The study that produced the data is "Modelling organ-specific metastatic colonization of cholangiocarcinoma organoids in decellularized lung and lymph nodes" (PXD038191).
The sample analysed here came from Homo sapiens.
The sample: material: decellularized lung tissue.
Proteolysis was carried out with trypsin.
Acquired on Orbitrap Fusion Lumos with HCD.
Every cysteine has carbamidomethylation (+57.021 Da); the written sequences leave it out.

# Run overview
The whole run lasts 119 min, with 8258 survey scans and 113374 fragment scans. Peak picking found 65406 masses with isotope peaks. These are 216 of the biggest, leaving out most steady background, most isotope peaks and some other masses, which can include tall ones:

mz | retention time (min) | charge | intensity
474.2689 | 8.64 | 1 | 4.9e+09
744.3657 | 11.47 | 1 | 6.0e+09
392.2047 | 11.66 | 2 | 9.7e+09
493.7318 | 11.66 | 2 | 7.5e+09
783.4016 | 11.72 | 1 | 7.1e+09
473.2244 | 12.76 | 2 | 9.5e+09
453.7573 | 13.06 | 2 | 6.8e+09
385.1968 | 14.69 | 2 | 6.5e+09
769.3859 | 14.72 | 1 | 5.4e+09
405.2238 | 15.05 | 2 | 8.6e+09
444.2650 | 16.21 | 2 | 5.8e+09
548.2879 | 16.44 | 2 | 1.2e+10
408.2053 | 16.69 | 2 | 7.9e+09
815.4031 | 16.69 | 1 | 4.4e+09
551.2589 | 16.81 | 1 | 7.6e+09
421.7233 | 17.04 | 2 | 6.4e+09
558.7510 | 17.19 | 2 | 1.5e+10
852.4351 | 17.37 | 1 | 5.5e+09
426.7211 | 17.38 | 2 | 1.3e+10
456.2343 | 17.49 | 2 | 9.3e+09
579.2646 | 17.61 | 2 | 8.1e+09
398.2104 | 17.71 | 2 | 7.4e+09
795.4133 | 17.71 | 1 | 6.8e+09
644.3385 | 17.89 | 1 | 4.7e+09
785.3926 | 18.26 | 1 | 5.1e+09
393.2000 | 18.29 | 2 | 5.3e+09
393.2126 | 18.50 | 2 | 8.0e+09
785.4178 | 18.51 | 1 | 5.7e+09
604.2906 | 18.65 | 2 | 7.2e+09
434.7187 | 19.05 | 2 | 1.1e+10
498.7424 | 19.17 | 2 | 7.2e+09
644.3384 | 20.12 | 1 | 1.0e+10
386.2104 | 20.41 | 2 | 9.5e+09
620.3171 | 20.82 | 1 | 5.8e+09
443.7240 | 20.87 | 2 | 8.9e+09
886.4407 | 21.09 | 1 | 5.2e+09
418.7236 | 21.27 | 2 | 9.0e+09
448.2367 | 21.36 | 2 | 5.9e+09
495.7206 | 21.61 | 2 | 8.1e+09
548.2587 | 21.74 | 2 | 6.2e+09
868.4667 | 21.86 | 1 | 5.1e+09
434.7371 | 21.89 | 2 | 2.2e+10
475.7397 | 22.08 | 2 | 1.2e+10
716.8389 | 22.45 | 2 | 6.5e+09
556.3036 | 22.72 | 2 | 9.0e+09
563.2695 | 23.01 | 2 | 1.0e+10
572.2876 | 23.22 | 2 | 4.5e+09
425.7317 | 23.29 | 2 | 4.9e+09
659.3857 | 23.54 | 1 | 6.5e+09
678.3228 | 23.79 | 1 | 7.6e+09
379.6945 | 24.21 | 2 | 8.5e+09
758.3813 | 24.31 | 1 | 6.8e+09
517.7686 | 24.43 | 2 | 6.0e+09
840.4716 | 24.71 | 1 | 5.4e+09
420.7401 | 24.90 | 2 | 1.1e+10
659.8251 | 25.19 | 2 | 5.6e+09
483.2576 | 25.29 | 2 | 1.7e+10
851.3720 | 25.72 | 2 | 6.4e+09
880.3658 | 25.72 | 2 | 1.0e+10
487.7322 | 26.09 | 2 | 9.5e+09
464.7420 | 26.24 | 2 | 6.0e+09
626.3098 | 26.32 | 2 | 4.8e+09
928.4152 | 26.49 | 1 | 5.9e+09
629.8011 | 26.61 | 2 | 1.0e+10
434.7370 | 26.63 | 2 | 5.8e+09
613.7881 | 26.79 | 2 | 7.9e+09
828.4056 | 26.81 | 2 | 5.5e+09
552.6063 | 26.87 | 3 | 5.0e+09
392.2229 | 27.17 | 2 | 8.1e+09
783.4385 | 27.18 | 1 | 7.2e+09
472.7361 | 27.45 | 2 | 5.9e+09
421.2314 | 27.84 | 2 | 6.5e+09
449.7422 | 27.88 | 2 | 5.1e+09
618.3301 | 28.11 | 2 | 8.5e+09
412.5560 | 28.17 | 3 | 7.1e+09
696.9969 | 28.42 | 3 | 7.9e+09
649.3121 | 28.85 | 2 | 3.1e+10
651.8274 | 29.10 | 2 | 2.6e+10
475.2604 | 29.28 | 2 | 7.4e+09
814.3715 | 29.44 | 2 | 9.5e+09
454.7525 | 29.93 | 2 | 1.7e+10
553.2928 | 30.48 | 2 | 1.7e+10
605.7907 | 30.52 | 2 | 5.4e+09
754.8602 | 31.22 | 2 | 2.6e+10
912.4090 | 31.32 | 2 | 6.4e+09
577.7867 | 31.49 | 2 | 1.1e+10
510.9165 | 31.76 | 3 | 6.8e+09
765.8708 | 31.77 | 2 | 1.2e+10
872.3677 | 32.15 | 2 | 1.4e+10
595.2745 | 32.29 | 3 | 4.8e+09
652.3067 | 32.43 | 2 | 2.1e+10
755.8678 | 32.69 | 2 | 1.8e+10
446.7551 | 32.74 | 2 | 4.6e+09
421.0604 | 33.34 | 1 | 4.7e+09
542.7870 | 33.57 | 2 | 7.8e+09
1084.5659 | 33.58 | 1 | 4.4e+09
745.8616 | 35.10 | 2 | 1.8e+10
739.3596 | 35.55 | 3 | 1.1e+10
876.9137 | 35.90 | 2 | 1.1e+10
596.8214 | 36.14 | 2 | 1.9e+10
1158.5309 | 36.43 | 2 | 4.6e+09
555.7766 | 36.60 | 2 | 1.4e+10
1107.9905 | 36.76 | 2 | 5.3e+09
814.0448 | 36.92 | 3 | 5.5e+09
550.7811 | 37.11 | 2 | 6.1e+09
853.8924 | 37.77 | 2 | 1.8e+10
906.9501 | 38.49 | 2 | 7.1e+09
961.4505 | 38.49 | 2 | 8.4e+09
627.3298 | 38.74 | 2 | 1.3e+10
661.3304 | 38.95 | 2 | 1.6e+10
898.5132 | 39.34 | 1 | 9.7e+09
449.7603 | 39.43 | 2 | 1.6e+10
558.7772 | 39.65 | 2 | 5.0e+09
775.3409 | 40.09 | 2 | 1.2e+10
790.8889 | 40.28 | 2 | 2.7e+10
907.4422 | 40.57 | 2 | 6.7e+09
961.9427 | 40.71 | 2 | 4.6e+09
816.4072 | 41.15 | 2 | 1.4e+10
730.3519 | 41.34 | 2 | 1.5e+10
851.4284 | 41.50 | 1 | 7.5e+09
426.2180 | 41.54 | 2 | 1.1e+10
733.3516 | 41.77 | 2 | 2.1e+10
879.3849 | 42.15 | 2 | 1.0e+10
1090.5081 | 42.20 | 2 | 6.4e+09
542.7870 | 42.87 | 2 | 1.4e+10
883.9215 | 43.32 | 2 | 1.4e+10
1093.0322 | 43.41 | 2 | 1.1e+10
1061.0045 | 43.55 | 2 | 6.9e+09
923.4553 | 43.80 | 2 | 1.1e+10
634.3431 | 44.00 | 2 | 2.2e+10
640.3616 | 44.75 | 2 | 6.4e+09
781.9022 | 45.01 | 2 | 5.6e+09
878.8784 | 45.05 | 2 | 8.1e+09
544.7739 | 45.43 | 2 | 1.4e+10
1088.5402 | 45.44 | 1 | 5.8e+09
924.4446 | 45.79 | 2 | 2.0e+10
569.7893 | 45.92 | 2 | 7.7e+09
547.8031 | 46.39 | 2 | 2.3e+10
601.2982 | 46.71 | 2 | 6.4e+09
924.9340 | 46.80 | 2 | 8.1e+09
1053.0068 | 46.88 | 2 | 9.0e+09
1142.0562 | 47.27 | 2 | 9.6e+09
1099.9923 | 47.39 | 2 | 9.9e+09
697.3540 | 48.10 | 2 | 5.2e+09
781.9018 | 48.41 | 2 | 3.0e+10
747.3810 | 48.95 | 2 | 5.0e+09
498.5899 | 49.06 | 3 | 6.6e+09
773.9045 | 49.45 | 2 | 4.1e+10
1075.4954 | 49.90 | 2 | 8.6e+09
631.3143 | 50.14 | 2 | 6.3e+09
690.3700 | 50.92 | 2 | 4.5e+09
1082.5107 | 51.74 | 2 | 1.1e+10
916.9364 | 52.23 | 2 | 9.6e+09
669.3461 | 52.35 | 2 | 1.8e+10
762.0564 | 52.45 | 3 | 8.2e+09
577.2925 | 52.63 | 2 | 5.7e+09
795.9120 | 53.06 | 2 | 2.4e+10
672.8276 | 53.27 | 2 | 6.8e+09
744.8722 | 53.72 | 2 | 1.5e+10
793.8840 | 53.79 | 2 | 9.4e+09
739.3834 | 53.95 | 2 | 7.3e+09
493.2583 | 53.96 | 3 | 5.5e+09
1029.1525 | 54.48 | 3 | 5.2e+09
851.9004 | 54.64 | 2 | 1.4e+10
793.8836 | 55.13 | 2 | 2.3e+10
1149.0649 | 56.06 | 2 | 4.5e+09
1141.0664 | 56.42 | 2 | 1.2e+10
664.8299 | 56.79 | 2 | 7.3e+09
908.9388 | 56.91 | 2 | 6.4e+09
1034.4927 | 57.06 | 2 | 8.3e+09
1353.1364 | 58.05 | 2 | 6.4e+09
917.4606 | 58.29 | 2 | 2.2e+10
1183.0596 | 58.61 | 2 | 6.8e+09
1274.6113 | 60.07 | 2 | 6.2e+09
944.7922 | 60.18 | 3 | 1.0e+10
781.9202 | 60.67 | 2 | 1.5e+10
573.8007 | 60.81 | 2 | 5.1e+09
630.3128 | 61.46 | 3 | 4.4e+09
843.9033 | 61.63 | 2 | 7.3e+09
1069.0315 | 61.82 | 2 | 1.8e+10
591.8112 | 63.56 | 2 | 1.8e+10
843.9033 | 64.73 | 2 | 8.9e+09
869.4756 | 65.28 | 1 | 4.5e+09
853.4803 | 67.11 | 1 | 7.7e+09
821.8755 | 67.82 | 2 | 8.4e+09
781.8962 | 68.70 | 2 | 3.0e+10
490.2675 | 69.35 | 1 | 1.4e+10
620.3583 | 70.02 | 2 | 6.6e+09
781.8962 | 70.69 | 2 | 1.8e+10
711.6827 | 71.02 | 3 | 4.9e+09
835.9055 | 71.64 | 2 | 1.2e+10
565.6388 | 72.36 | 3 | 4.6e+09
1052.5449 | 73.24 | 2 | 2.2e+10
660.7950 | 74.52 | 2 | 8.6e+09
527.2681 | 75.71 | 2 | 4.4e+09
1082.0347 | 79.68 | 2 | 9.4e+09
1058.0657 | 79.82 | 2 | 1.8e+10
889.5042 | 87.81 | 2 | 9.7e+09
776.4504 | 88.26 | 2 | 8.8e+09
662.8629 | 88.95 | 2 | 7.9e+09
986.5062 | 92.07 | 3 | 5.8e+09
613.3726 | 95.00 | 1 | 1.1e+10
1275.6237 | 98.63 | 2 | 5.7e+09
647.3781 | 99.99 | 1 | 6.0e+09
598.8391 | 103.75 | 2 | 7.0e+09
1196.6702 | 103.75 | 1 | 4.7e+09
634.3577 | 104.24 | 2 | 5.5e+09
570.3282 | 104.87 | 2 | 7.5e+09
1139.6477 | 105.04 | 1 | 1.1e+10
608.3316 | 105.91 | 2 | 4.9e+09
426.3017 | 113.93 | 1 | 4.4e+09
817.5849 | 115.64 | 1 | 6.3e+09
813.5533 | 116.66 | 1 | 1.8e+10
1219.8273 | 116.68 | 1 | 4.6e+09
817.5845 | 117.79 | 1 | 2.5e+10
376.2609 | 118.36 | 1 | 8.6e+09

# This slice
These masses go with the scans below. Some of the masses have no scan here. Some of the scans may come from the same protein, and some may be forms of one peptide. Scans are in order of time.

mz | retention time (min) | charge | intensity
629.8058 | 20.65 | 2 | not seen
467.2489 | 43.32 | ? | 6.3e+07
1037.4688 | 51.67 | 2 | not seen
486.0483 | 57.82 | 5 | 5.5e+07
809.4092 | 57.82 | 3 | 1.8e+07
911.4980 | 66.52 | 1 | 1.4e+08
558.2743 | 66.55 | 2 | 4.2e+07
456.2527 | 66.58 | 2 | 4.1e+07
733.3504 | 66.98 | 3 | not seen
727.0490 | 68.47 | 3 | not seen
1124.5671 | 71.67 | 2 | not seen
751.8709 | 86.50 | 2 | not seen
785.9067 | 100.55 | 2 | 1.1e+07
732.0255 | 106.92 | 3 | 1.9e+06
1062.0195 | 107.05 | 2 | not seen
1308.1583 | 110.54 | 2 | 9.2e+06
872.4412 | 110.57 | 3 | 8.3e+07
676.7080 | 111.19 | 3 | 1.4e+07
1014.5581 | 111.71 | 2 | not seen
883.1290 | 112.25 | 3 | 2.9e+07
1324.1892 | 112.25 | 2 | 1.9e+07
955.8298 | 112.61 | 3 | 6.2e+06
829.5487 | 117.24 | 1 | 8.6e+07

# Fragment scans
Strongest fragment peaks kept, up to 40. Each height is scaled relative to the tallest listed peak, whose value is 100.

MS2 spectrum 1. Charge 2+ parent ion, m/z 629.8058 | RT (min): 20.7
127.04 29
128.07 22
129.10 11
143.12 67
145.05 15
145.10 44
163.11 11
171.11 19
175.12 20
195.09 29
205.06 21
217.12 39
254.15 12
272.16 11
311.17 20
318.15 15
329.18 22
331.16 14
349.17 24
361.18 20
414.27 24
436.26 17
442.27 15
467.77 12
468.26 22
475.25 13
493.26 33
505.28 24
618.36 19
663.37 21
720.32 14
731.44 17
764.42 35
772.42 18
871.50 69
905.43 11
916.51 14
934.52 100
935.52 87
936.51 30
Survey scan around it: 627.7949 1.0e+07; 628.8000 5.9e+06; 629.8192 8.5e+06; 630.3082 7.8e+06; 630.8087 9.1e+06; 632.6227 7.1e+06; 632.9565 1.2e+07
Candidates:
1. HGKPECPVHPT (speculative)
Fragment matches: 217.12 -> y2; 195.09 -> b2; 905.43 -> b8

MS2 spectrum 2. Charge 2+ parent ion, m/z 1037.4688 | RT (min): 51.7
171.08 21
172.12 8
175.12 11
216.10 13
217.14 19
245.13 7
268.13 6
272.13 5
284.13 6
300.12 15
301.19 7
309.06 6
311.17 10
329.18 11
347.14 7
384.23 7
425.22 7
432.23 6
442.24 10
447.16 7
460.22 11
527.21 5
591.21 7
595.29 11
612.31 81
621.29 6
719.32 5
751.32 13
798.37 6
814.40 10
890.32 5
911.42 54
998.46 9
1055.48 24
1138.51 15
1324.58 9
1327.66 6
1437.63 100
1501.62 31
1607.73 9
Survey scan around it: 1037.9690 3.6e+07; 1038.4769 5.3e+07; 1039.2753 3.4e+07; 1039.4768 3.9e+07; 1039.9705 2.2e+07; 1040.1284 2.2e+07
Candidates:
1. MISAGLP[Oxidation]GEM[Oxidation]GSP[Oxidation]GEP[Oxidation]GPP[Oxidation]GR (fair)
Fragment matches: 1437.63 -> y15-CH4SO; 612.31 -> y6; 911.42 -> y9; 1501.62 -> y15; 1055.48 -> y11; 171.08 -> int(P[Oxidation]G); 217.14 -> a2; 1138.51 -> y12-CH4SO; 300.12 -> int(P[Oxidation]GE); 751.32 -> y15++; 216.10 -> int(SAG); 329.18 -> int(ISAG); 175.12 -> y1; 460.22 -> b5; 595.29 -> y6-NH3; 442.24 -> y4; 1607.73 -> y17-CH4SO; 998.46 -> y10; 1324.58 -> y14-CH4SO; 245.13 -> b2; 447.16 -> int(P[Oxidation]GEM[Oxidation]); 425.22 -> y4-NH3; 591.21 -> int(P[Oxidation]GEM[Oxidation]GS); 268.13 -> int(P[Oxidation]GP); 432.23 -> a5; 798.37 -> y8; 719.32 -> y15-CH4SO++

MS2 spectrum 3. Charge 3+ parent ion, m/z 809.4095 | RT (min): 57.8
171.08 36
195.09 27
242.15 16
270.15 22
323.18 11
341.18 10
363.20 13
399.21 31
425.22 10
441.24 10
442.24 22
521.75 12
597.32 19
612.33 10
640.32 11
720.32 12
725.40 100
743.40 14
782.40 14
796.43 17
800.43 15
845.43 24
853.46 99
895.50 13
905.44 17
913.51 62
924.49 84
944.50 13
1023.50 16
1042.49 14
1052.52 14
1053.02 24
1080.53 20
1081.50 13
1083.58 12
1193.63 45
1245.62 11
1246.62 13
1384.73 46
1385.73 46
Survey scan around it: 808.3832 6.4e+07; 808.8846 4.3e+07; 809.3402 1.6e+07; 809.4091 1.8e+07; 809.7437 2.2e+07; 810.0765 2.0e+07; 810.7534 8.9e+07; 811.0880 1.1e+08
Candidates:
1. HGKPECPVHPTELVFALDHSR (good)
Fragment matches: 1385.73 -> y12 M+1; 1384.73 -> y12; 399.21 -> y3; 195.09 -> b2; 845.43 -> y7; 1053.02 -> y18++ M+1; 905.44 -> b8; 1052.52 -> y18++; 782.40 -> b14-H2O++; 1042.49 -> b9; 944.50 -> y8; 720.32 -> int(PECPVH); 521.75 -> b9++; 323.18 -> b3

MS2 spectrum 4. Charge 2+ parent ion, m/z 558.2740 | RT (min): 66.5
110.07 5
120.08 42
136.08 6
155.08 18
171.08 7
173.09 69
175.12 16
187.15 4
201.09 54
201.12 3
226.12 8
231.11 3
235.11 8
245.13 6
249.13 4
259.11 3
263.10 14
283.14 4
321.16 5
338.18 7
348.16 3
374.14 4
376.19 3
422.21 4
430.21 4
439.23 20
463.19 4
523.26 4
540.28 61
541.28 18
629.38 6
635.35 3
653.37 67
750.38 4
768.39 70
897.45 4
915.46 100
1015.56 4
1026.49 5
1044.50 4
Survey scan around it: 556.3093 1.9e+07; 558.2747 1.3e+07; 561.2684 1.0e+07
Candidates:
1. AEFN[Deamidated]LTTYR (firm)
Fragment matches: 915.46 -> y7; 768.39 -> y6; 173.09 -> a2; 653.37 -> y5; 540.28 -> y4; 201.09 -> b2; 120.08 -> immonium F; 439.23 -> y3; 175.12 -> y1; 263.10 -> int(FN[Deamidated]); 235.11 -> int(FN[Deamidated]-CO); 338.18 -> y2; 136.08 -> immonium Y; 1026.49 -> y8-H2O; 321.16 -> y2-NH3; 463.19 -> b4; 1044.50 -> y8; 897.45 -> y7-H2O; 750.38 -> y6-H2O; 422.21 -> y3-NH3; 523.26 -> y4-NH3; 348.16 -> b3; 376.19 -> y6-NH3++; 635.35 -> y5-H2O

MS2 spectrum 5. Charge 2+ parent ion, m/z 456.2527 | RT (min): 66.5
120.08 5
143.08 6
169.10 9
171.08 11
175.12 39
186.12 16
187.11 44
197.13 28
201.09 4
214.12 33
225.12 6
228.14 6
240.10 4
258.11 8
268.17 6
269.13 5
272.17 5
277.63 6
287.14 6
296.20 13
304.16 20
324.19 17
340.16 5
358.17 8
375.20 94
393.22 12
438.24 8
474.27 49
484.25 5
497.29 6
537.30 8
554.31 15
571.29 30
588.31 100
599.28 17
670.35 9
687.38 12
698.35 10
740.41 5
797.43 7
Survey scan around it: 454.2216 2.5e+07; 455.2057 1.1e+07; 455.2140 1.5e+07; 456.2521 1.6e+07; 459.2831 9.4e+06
Candidates:
1. [Gln->pyro-Glu]-QLVNVAER (firm)
Fragment matches: 588.31 -> y5; 375.20 -> y3; 474.27 -> y4; 175.12 -> y1; 214.12 -> int(VN); 571.29 -> y5-NH3; 197.13 -> a2; 304.16 -> y2; 324.19 -> b3; 186.12 -> int(VN-CO); 296.20 -> a3; 687.38 -> y6; 670.35 -> y6-NH3; 438.24 -> b4; 537.30 -> b5; 358.17 -> y3-NH3; 225.12 -> b2; 287.14 -> y2-NH3; 201.09 -> int(AE)

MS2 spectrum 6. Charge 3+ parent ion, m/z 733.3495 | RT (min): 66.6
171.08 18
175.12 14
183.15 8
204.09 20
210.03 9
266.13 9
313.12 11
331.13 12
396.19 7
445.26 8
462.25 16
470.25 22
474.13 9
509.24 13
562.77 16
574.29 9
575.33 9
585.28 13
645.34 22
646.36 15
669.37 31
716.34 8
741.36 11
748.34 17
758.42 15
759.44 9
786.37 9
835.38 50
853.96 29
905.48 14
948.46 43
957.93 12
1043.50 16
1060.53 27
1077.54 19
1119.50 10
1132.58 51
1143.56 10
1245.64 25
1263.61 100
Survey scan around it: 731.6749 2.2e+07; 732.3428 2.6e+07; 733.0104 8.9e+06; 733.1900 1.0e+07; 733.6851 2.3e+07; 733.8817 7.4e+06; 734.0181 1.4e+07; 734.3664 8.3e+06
Candidates:
1. EN[Deamidated]SCPVGAHIAILSYN[Deamidated]SHAR (fair)
Fragment matches: 1132.58 -> y10; 835.38 -> y7; 948.46 -> y8; 853.96 -> y16++; 470.25 -> y4; 748.34 -> y6; 462.25 -> int(PVGAH); 175.12 -> y1; 585.28 -> y5; 1119.50 -> b11-H2O; 266.13 -> int(GAH); 575.33 -> int(PVGAHI); 474.13 -> b4-H2O

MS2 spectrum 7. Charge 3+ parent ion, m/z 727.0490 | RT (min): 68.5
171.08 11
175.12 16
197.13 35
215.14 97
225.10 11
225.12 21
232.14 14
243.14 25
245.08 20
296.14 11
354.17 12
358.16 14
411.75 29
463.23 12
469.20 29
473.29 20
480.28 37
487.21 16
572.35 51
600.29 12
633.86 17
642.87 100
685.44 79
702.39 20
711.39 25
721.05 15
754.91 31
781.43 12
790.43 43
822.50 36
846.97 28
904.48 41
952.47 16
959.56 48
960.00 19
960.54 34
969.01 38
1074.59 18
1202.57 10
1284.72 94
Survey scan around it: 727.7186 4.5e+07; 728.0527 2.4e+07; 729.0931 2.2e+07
Candidates:
1. ELEDLASHPLDHHLVQLGR (firm)
Fragment matches: 642.87 -> y11++; 215.14 -> a2; 1284.72 -> y11; 685.44 -> y6; 572.35 -> y5; 959.56 -> y8; 790.43 -> y14++; 904.48 -> y16++; 969.01 -> y17++; 480.28 -> y8++; 822.50 -> y7; 754.91 -> y13++; 411.75 -> y7++; 469.20 -> b4-H2O; 846.97 -> y15++; 243.14 -> b2; 711.39 -> y12++; 225.12 -> b2-H2O; 473.29 -> y4; 702.39 -> y12-H2O++; 245.08 -> int(ED); 960.00 -> y17-H2O++; 1074.59 -> y9; 633.86 -> y11-H2O++; 175.12 -> y1; 487.21 -> b4; 721.05 -> precursor-H2O+++; 358.16 -> int(LED); 232.14 -> y2; 463.23 -> int(HPLD); 781.43 -> y14-H2O++; 600.29 -> b5; 354.17 -> b3-H2O; 225.10 -> int(SH); 296.14 -> int(ASH); 1202.57 -> b11-H2O

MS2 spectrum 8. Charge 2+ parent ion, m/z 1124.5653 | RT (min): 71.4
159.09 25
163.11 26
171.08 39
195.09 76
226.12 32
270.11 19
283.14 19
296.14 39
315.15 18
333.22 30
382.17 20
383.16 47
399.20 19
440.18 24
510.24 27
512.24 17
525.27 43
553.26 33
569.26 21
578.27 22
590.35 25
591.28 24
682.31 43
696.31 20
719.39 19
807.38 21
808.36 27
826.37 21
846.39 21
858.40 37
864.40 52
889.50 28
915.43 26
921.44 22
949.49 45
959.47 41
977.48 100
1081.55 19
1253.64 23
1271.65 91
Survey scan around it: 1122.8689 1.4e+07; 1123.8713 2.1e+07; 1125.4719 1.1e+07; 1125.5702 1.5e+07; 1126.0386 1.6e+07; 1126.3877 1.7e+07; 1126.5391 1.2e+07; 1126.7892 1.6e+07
Candidates: none found

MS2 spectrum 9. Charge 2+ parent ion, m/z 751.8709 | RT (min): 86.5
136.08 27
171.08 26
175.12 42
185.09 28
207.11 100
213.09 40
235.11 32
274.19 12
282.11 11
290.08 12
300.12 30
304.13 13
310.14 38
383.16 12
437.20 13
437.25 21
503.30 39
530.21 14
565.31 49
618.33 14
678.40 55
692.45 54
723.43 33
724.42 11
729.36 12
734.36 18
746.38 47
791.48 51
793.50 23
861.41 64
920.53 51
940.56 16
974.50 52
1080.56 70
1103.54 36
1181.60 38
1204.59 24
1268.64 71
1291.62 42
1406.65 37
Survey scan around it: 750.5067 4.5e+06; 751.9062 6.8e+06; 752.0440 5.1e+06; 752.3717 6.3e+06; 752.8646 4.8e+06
Candidates:
1. SFSTCELIQYVR (firm)
Fragment matches: 207.11 -> a2; 1268.64 -> y10; 1080.56 -> y8; 678.40 -> y5; 920.53 -> y7; 791.48 -> y6; 565.31 -> y4; 175.12 -> y1; 1181.60 -> y9; 235.11 -> b2; 136.08 -> immonium Y; 437.25 -> y3; 304.13 -> b3-H2O; 274.19 -> y2; 290.08 -> int(CE)

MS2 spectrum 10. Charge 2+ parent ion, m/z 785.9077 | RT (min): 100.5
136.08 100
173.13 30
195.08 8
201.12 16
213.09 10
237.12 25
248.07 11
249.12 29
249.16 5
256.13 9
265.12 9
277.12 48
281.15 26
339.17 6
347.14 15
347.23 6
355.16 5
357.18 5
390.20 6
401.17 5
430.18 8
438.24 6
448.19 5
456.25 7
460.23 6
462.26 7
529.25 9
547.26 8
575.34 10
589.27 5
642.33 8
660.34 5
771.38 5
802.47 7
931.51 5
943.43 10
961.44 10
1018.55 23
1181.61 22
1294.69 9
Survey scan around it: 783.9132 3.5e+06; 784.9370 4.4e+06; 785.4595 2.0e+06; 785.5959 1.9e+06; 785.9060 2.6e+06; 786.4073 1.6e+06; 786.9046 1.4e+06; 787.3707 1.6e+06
Candidates:
1. FEIYSENILN[Deamidated]SLK (firm)
Fragment matches: 136.08 -> immonium Y; 277.12 -> b2; 173.13 -> int(SL-CO); 249.12 -> a2; 1018.55 -> y9; 1181.61 -> y10; 201.12 -> int(SL); 575.34 -> y5; 1294.69 -> y11; 462.26 -> y4; 456.25 -> int(NILN[Deamidated]); 802.47 -> y7; 347.23 -> y3; 339.17 -> int(ENI-H2O); 390.20 -> b3; 931.51 -> y8; 357.18 -> int(ENI)

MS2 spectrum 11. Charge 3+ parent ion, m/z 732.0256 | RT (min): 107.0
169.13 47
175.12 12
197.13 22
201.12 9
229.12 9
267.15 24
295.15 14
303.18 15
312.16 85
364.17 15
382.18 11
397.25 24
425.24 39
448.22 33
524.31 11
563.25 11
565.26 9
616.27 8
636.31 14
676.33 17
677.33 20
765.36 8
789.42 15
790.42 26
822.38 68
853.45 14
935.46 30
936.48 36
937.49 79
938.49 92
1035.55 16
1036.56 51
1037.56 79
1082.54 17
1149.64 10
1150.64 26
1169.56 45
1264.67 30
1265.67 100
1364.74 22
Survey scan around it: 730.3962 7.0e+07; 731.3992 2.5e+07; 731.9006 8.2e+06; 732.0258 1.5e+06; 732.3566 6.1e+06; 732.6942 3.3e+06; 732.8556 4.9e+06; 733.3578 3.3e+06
Candidates:
1. ALDGPADSSDLADLPYIEFGK (tentative)
Fragment matches: 1265.67 -> y11; 853.45 -> y7

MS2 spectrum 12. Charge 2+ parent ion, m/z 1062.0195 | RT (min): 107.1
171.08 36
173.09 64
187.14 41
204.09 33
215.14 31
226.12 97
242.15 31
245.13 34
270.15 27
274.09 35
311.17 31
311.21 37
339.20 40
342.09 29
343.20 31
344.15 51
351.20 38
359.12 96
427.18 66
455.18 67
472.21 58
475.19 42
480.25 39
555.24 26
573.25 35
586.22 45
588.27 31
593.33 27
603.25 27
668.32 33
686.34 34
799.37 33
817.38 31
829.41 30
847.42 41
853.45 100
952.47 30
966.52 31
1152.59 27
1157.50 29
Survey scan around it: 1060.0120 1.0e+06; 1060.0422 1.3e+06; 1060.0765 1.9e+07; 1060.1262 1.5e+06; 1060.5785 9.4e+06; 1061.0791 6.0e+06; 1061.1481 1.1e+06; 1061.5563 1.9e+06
Candidates:
1. LDGPADSSDLADLPYIEFGK (good)
Fragment matches: 853.45 -> y7; 480.25 -> y4; 351.20 -> y3; 966.52 -> y8; 1157.50 -> b12; 593.33 -> y5; 1152.59 -> y10

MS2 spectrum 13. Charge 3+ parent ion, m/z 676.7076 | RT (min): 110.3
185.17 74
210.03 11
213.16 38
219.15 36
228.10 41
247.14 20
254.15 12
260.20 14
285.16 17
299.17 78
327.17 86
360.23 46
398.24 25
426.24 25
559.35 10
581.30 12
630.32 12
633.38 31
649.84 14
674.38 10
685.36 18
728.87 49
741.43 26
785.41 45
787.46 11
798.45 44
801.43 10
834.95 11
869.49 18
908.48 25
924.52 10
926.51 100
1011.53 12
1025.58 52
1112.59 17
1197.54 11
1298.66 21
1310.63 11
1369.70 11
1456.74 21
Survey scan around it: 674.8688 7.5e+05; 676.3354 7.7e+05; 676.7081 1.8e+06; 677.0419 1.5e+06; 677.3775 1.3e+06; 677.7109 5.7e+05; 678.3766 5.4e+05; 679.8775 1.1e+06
Candidates:
1. VIFVISAGETSHLDGEILK (firm)
Fragment matches: 185.17 -> a2; 728.87 -> y14++; 360.23 -> b3; 785.41 -> y15++; 213.16 -> b2; 219.15 -> int(FV-CO); 908.48 -> y17++; 1298.66 -> y12; 1456.74 -> y14; 247.14 -> int(FV); 685.36 -> y13++; 260.20 -> y2; 649.84 -> y12++; 1369.70 -> y13; 834.95 -> y16++; 674.38 -> y6; 559.35 -> y5; 924.52 -> y8

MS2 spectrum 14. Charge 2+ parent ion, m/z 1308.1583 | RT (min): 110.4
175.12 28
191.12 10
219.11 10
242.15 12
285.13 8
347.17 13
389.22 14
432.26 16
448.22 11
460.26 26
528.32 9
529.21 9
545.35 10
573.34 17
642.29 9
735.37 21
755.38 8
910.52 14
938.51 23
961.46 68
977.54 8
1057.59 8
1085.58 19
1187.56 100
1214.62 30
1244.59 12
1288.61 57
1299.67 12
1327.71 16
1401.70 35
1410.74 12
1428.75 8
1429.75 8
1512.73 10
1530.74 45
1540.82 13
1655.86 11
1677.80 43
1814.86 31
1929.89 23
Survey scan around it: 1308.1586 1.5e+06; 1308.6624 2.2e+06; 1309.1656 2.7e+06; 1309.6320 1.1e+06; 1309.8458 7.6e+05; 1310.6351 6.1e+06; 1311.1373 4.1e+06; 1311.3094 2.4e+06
Candidates:
1. AFLGALLDHFEITPEPETSVTGDR (firm)
Fragment matches: 1187.56 -> y11; 961.46 -> y9; 1288.61 -> y12; 1530.74 -> y14; 1677.80 -> y15; 1401.70 -> y13; 1814.86 -> y16; 1214.62 -> b11; 175.12 -> y1; 460.26 -> b5; 938.51 -> b9; 1929.89 -> y17; 735.37 -> y7; 1085.58 -> b10; 573.34 -> b6; 1327.71 -> b12; 432.26 -> a5; 910.52 -> a9; 389.22 -> b4; 347.17 -> y3; 1410.74 -> b13-H2O; 242.15 -> int(LGA); 448.22 -> y4; 545.35 -> a6; 219.11 -> b2; 191.12 -> a2; 1512.73 -> y14-H2O; 529.21 -> int(DHFE); 285.13 -> int(HF); 1057.59 -> a10; 1429.75 -> b13 M+1; 1428.75 -> b13

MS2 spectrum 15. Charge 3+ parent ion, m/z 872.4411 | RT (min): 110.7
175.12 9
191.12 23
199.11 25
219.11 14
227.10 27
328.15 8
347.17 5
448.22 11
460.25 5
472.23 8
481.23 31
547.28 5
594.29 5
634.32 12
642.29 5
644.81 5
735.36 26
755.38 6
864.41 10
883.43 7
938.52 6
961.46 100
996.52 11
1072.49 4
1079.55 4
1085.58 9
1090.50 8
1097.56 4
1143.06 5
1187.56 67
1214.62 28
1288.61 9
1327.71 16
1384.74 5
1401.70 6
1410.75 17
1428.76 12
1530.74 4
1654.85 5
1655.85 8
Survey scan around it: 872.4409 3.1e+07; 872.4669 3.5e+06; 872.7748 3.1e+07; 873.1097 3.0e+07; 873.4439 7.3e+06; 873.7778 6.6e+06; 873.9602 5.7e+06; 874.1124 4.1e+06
Same neutral mass as scan 14, in a different charge state and at about the same time. The peaks in common include that scan's y3, y4, y7, y9, y11, y12, y13 and y14.
Candidates:
1. AFLGALLDHFEITPEPETSVTGDR (firm)
Fragment matches: 961.46 -> y9; 1187.56 -> y11; 481.23 -> y9++; 1214.62 -> b11; 227.10 -> int(PE); 735.36 -> y7; 199.11 -> int(TP); 191.12 -> a2; 1410.75 -> b13-H2O; 1327.71 -> b12; 219.11 -> b2; 1428.76 -> b13; 634.32 -> y6; 448.22 -> y4; 864.41 -> y8; 175.12 -> y1; 1085.58 -> b10; 1288.61 -> y12; 328.15 -> int(TPE); 1090.50 -> y10; 472.23 -> y9-H2O++; 1655.85 -> b15 M+1; 1401.70 -> y13; 938.52 -> b9; 347.17 -> y3; 547.28 -> y5; 1654.85 -> b15; 644.81 -> y12++; 594.29 -> y11++; 460.25 -> b5; 1072.49 -> y10-H2O; 1530.74 -> y14

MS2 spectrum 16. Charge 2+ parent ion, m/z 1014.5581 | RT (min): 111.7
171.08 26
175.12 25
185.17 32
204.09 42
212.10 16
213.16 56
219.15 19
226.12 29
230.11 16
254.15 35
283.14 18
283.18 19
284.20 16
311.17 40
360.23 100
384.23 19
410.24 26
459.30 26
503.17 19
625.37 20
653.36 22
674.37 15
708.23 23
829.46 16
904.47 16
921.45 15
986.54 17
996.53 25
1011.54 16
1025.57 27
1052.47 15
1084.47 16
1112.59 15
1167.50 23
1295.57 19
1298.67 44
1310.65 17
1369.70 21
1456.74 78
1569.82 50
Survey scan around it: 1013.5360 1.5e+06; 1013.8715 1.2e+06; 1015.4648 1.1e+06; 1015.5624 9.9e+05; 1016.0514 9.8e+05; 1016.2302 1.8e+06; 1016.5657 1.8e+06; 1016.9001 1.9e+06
Same neutral mass as scan 13, at another charge. Recurring here: scan 13's b2, b3, y6, y12, y13 and y14.
Candidates:
1. VIFVISAGETSHLDGEILK (firm)
Fragment matches: 360.23 -> b3; 1456.74 -> y14; 213.16 -> b2; 1569.82 -> y15; 1298.67 -> y12; 185.17 -> a2; 459.30 -> b4; 1369.70 -> y13; 1112.59 -> y10; 674.37 -> y6

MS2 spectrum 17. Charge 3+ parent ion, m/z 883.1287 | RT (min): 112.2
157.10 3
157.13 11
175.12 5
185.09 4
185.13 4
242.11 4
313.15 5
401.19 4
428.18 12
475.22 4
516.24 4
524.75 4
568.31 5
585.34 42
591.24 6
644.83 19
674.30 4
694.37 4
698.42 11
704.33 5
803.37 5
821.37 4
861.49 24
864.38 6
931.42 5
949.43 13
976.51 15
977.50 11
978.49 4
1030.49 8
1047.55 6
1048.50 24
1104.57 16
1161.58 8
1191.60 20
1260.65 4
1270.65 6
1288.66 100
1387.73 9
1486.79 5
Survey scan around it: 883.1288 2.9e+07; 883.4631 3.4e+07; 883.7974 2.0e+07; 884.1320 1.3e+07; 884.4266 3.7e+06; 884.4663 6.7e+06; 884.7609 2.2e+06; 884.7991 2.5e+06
Candidates:
1. AIDDTGTFQVIVVPSGADYIPALER (firm)
Fragment matches: 1288.66 -> y12; 585.34 -> y5; 1048.50 -> b10; 861.49 -> y7; 1191.60 -> y11; 644.83 -> y12++; 1104.57 -> y10; 976.51 -> y8; 949.43 -> b9; 428.18 -> int(PSGAD); 157.13 -> a2; 698.42 -> y6; 1387.73 -> y13; 1030.49 -> b10-H2O; 1161.58 -> b11; 1047.55 -> y9; 1270.65 -> y12-H2O; 591.24 -> int(PSGADY); 175.12 -> y1; 1486.79 -> y14; 313.15 -> int(PSGA); 568.31 -> y5-NH3; 803.37 -> b8-H2O; 931.42 -> b9-H2O; 821.37 -> b8; 242.11 -> int(PSG); 694.37 -> y13++; 185.13 -> b2; 674.30 -> b7; 185.09 -> int(PS); 1260.65 -> b12; 516.24 -> b5; 157.10 -> int(PS-CO)

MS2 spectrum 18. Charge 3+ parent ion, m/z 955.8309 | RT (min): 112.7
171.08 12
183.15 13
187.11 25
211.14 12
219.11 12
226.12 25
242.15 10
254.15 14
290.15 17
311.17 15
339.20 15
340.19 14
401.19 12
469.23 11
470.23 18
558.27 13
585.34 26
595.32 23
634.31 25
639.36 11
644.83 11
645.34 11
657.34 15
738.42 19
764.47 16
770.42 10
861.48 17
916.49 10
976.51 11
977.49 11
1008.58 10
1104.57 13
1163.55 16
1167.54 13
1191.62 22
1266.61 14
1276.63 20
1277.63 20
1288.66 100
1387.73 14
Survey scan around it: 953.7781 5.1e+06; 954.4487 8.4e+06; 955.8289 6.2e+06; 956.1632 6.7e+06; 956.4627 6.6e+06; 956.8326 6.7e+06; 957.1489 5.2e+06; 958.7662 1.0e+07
Compared with scan 17, the neutral mass is about 218.11 Da heavier. Recurring here: that scan's y5, y7, y8, y10, y12, y12++ and y13. Shifted by that mass: scan 17's b9 to 1167.54 (b11 here), b10 to 1266.61 (b12 here).
Candidates:
1. AFAIDDTGTFQVIVVPSGADYIPALER (good)
Fragment matches: 1288.66 -> y12; 585.34 -> y5; 861.48 -> y7; 290.15 -> b3; 1387.73 -> y13; 1266.61 -> b12; 1167.54 -> b11; 1104.57 -> y10; 219.11 -> b2; 976.51 -> y8; 645.34 -> y12++ M+1; 644.83 -> y12++

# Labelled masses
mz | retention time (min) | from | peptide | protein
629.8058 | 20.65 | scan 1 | HGKPECPVHPT (only a guess) | COL6A6, if the peptide is right
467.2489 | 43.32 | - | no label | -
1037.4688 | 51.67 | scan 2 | MISAGLP[Oxidation]GEM[Oxidation]GSP[Oxidation]GEP[Oxidation]GPP[Oxidation]GR (uncertain) | COL6A6, if the peptide is right
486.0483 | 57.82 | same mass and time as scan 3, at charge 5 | HGKPECPVHPTELVFALDHSR | COL6A6
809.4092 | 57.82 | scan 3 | HGKPECPVHPTELVFALDHSR | COL6A6
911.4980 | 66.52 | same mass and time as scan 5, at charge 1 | [Gln->pyro-Glu]-QLVNVAER | COL6A6
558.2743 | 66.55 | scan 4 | AEFN[Deamidated]LTTYR | COL6A6
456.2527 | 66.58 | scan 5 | [Gln->pyro-Glu]-QLVNVAER | COL6A6
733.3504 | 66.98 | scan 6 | EN[Deamidated]SCPVGAHIAILSYN[Deamidated]SHAR (uncertain) | COL6A6, if the peptide is right
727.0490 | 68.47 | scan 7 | ELEDLASHPLDHHLVQLGR | COL6A6
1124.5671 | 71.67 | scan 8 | no label | -
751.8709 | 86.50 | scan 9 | SFSTCELIQYVR | COL6A6
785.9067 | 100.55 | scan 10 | FEIYSENILN[Deamidated]SLK | COL6A6
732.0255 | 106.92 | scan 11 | ALDGPADSSDLADLPYIEFGK (only a guess) | COL6A6, if the peptide is right
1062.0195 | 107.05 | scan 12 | LDGPADSSDLADLPYIEFGK | COL6A6
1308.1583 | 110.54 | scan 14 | AFLGALLDHFEITPEPETSVTGDR | COL6A6
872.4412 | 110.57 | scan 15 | AFLGALLDHFEITPEPETSVTGDR | COL6A6
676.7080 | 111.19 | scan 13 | VIFVISAGETSHLDGEILK | COL6A6
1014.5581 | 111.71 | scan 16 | VIFVISAGETSHLDGEILK | COL6A6
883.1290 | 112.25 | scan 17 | AIDDTGTFQVIVVPSGADYIPALER | COL6A6
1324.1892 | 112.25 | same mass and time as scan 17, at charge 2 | AIDDTGTFQVIVVPSGADYIPALER | COL6A6
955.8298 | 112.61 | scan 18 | AFAIDDTGTFQVIVVPSGADYIPALER | COL6A6
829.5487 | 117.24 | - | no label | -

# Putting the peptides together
- Scans 3, 4, 5, 7, 9, 10, 12, 13, 14, 15, 16, 17 and 18: 11 peptides of Collagen alpha-6(VI) chain (COL6A6, A6NMZ7). These scans cover residues 1254-1266, 1333-1352, 1374-1381, 1728-1739, 1746-1766, 1909-1935, 1986-2009, 2031-2039, 2084-2102 and 2128-2146 of its 2263 residues. Scans 1, 2, 6 and 11 may belong here too.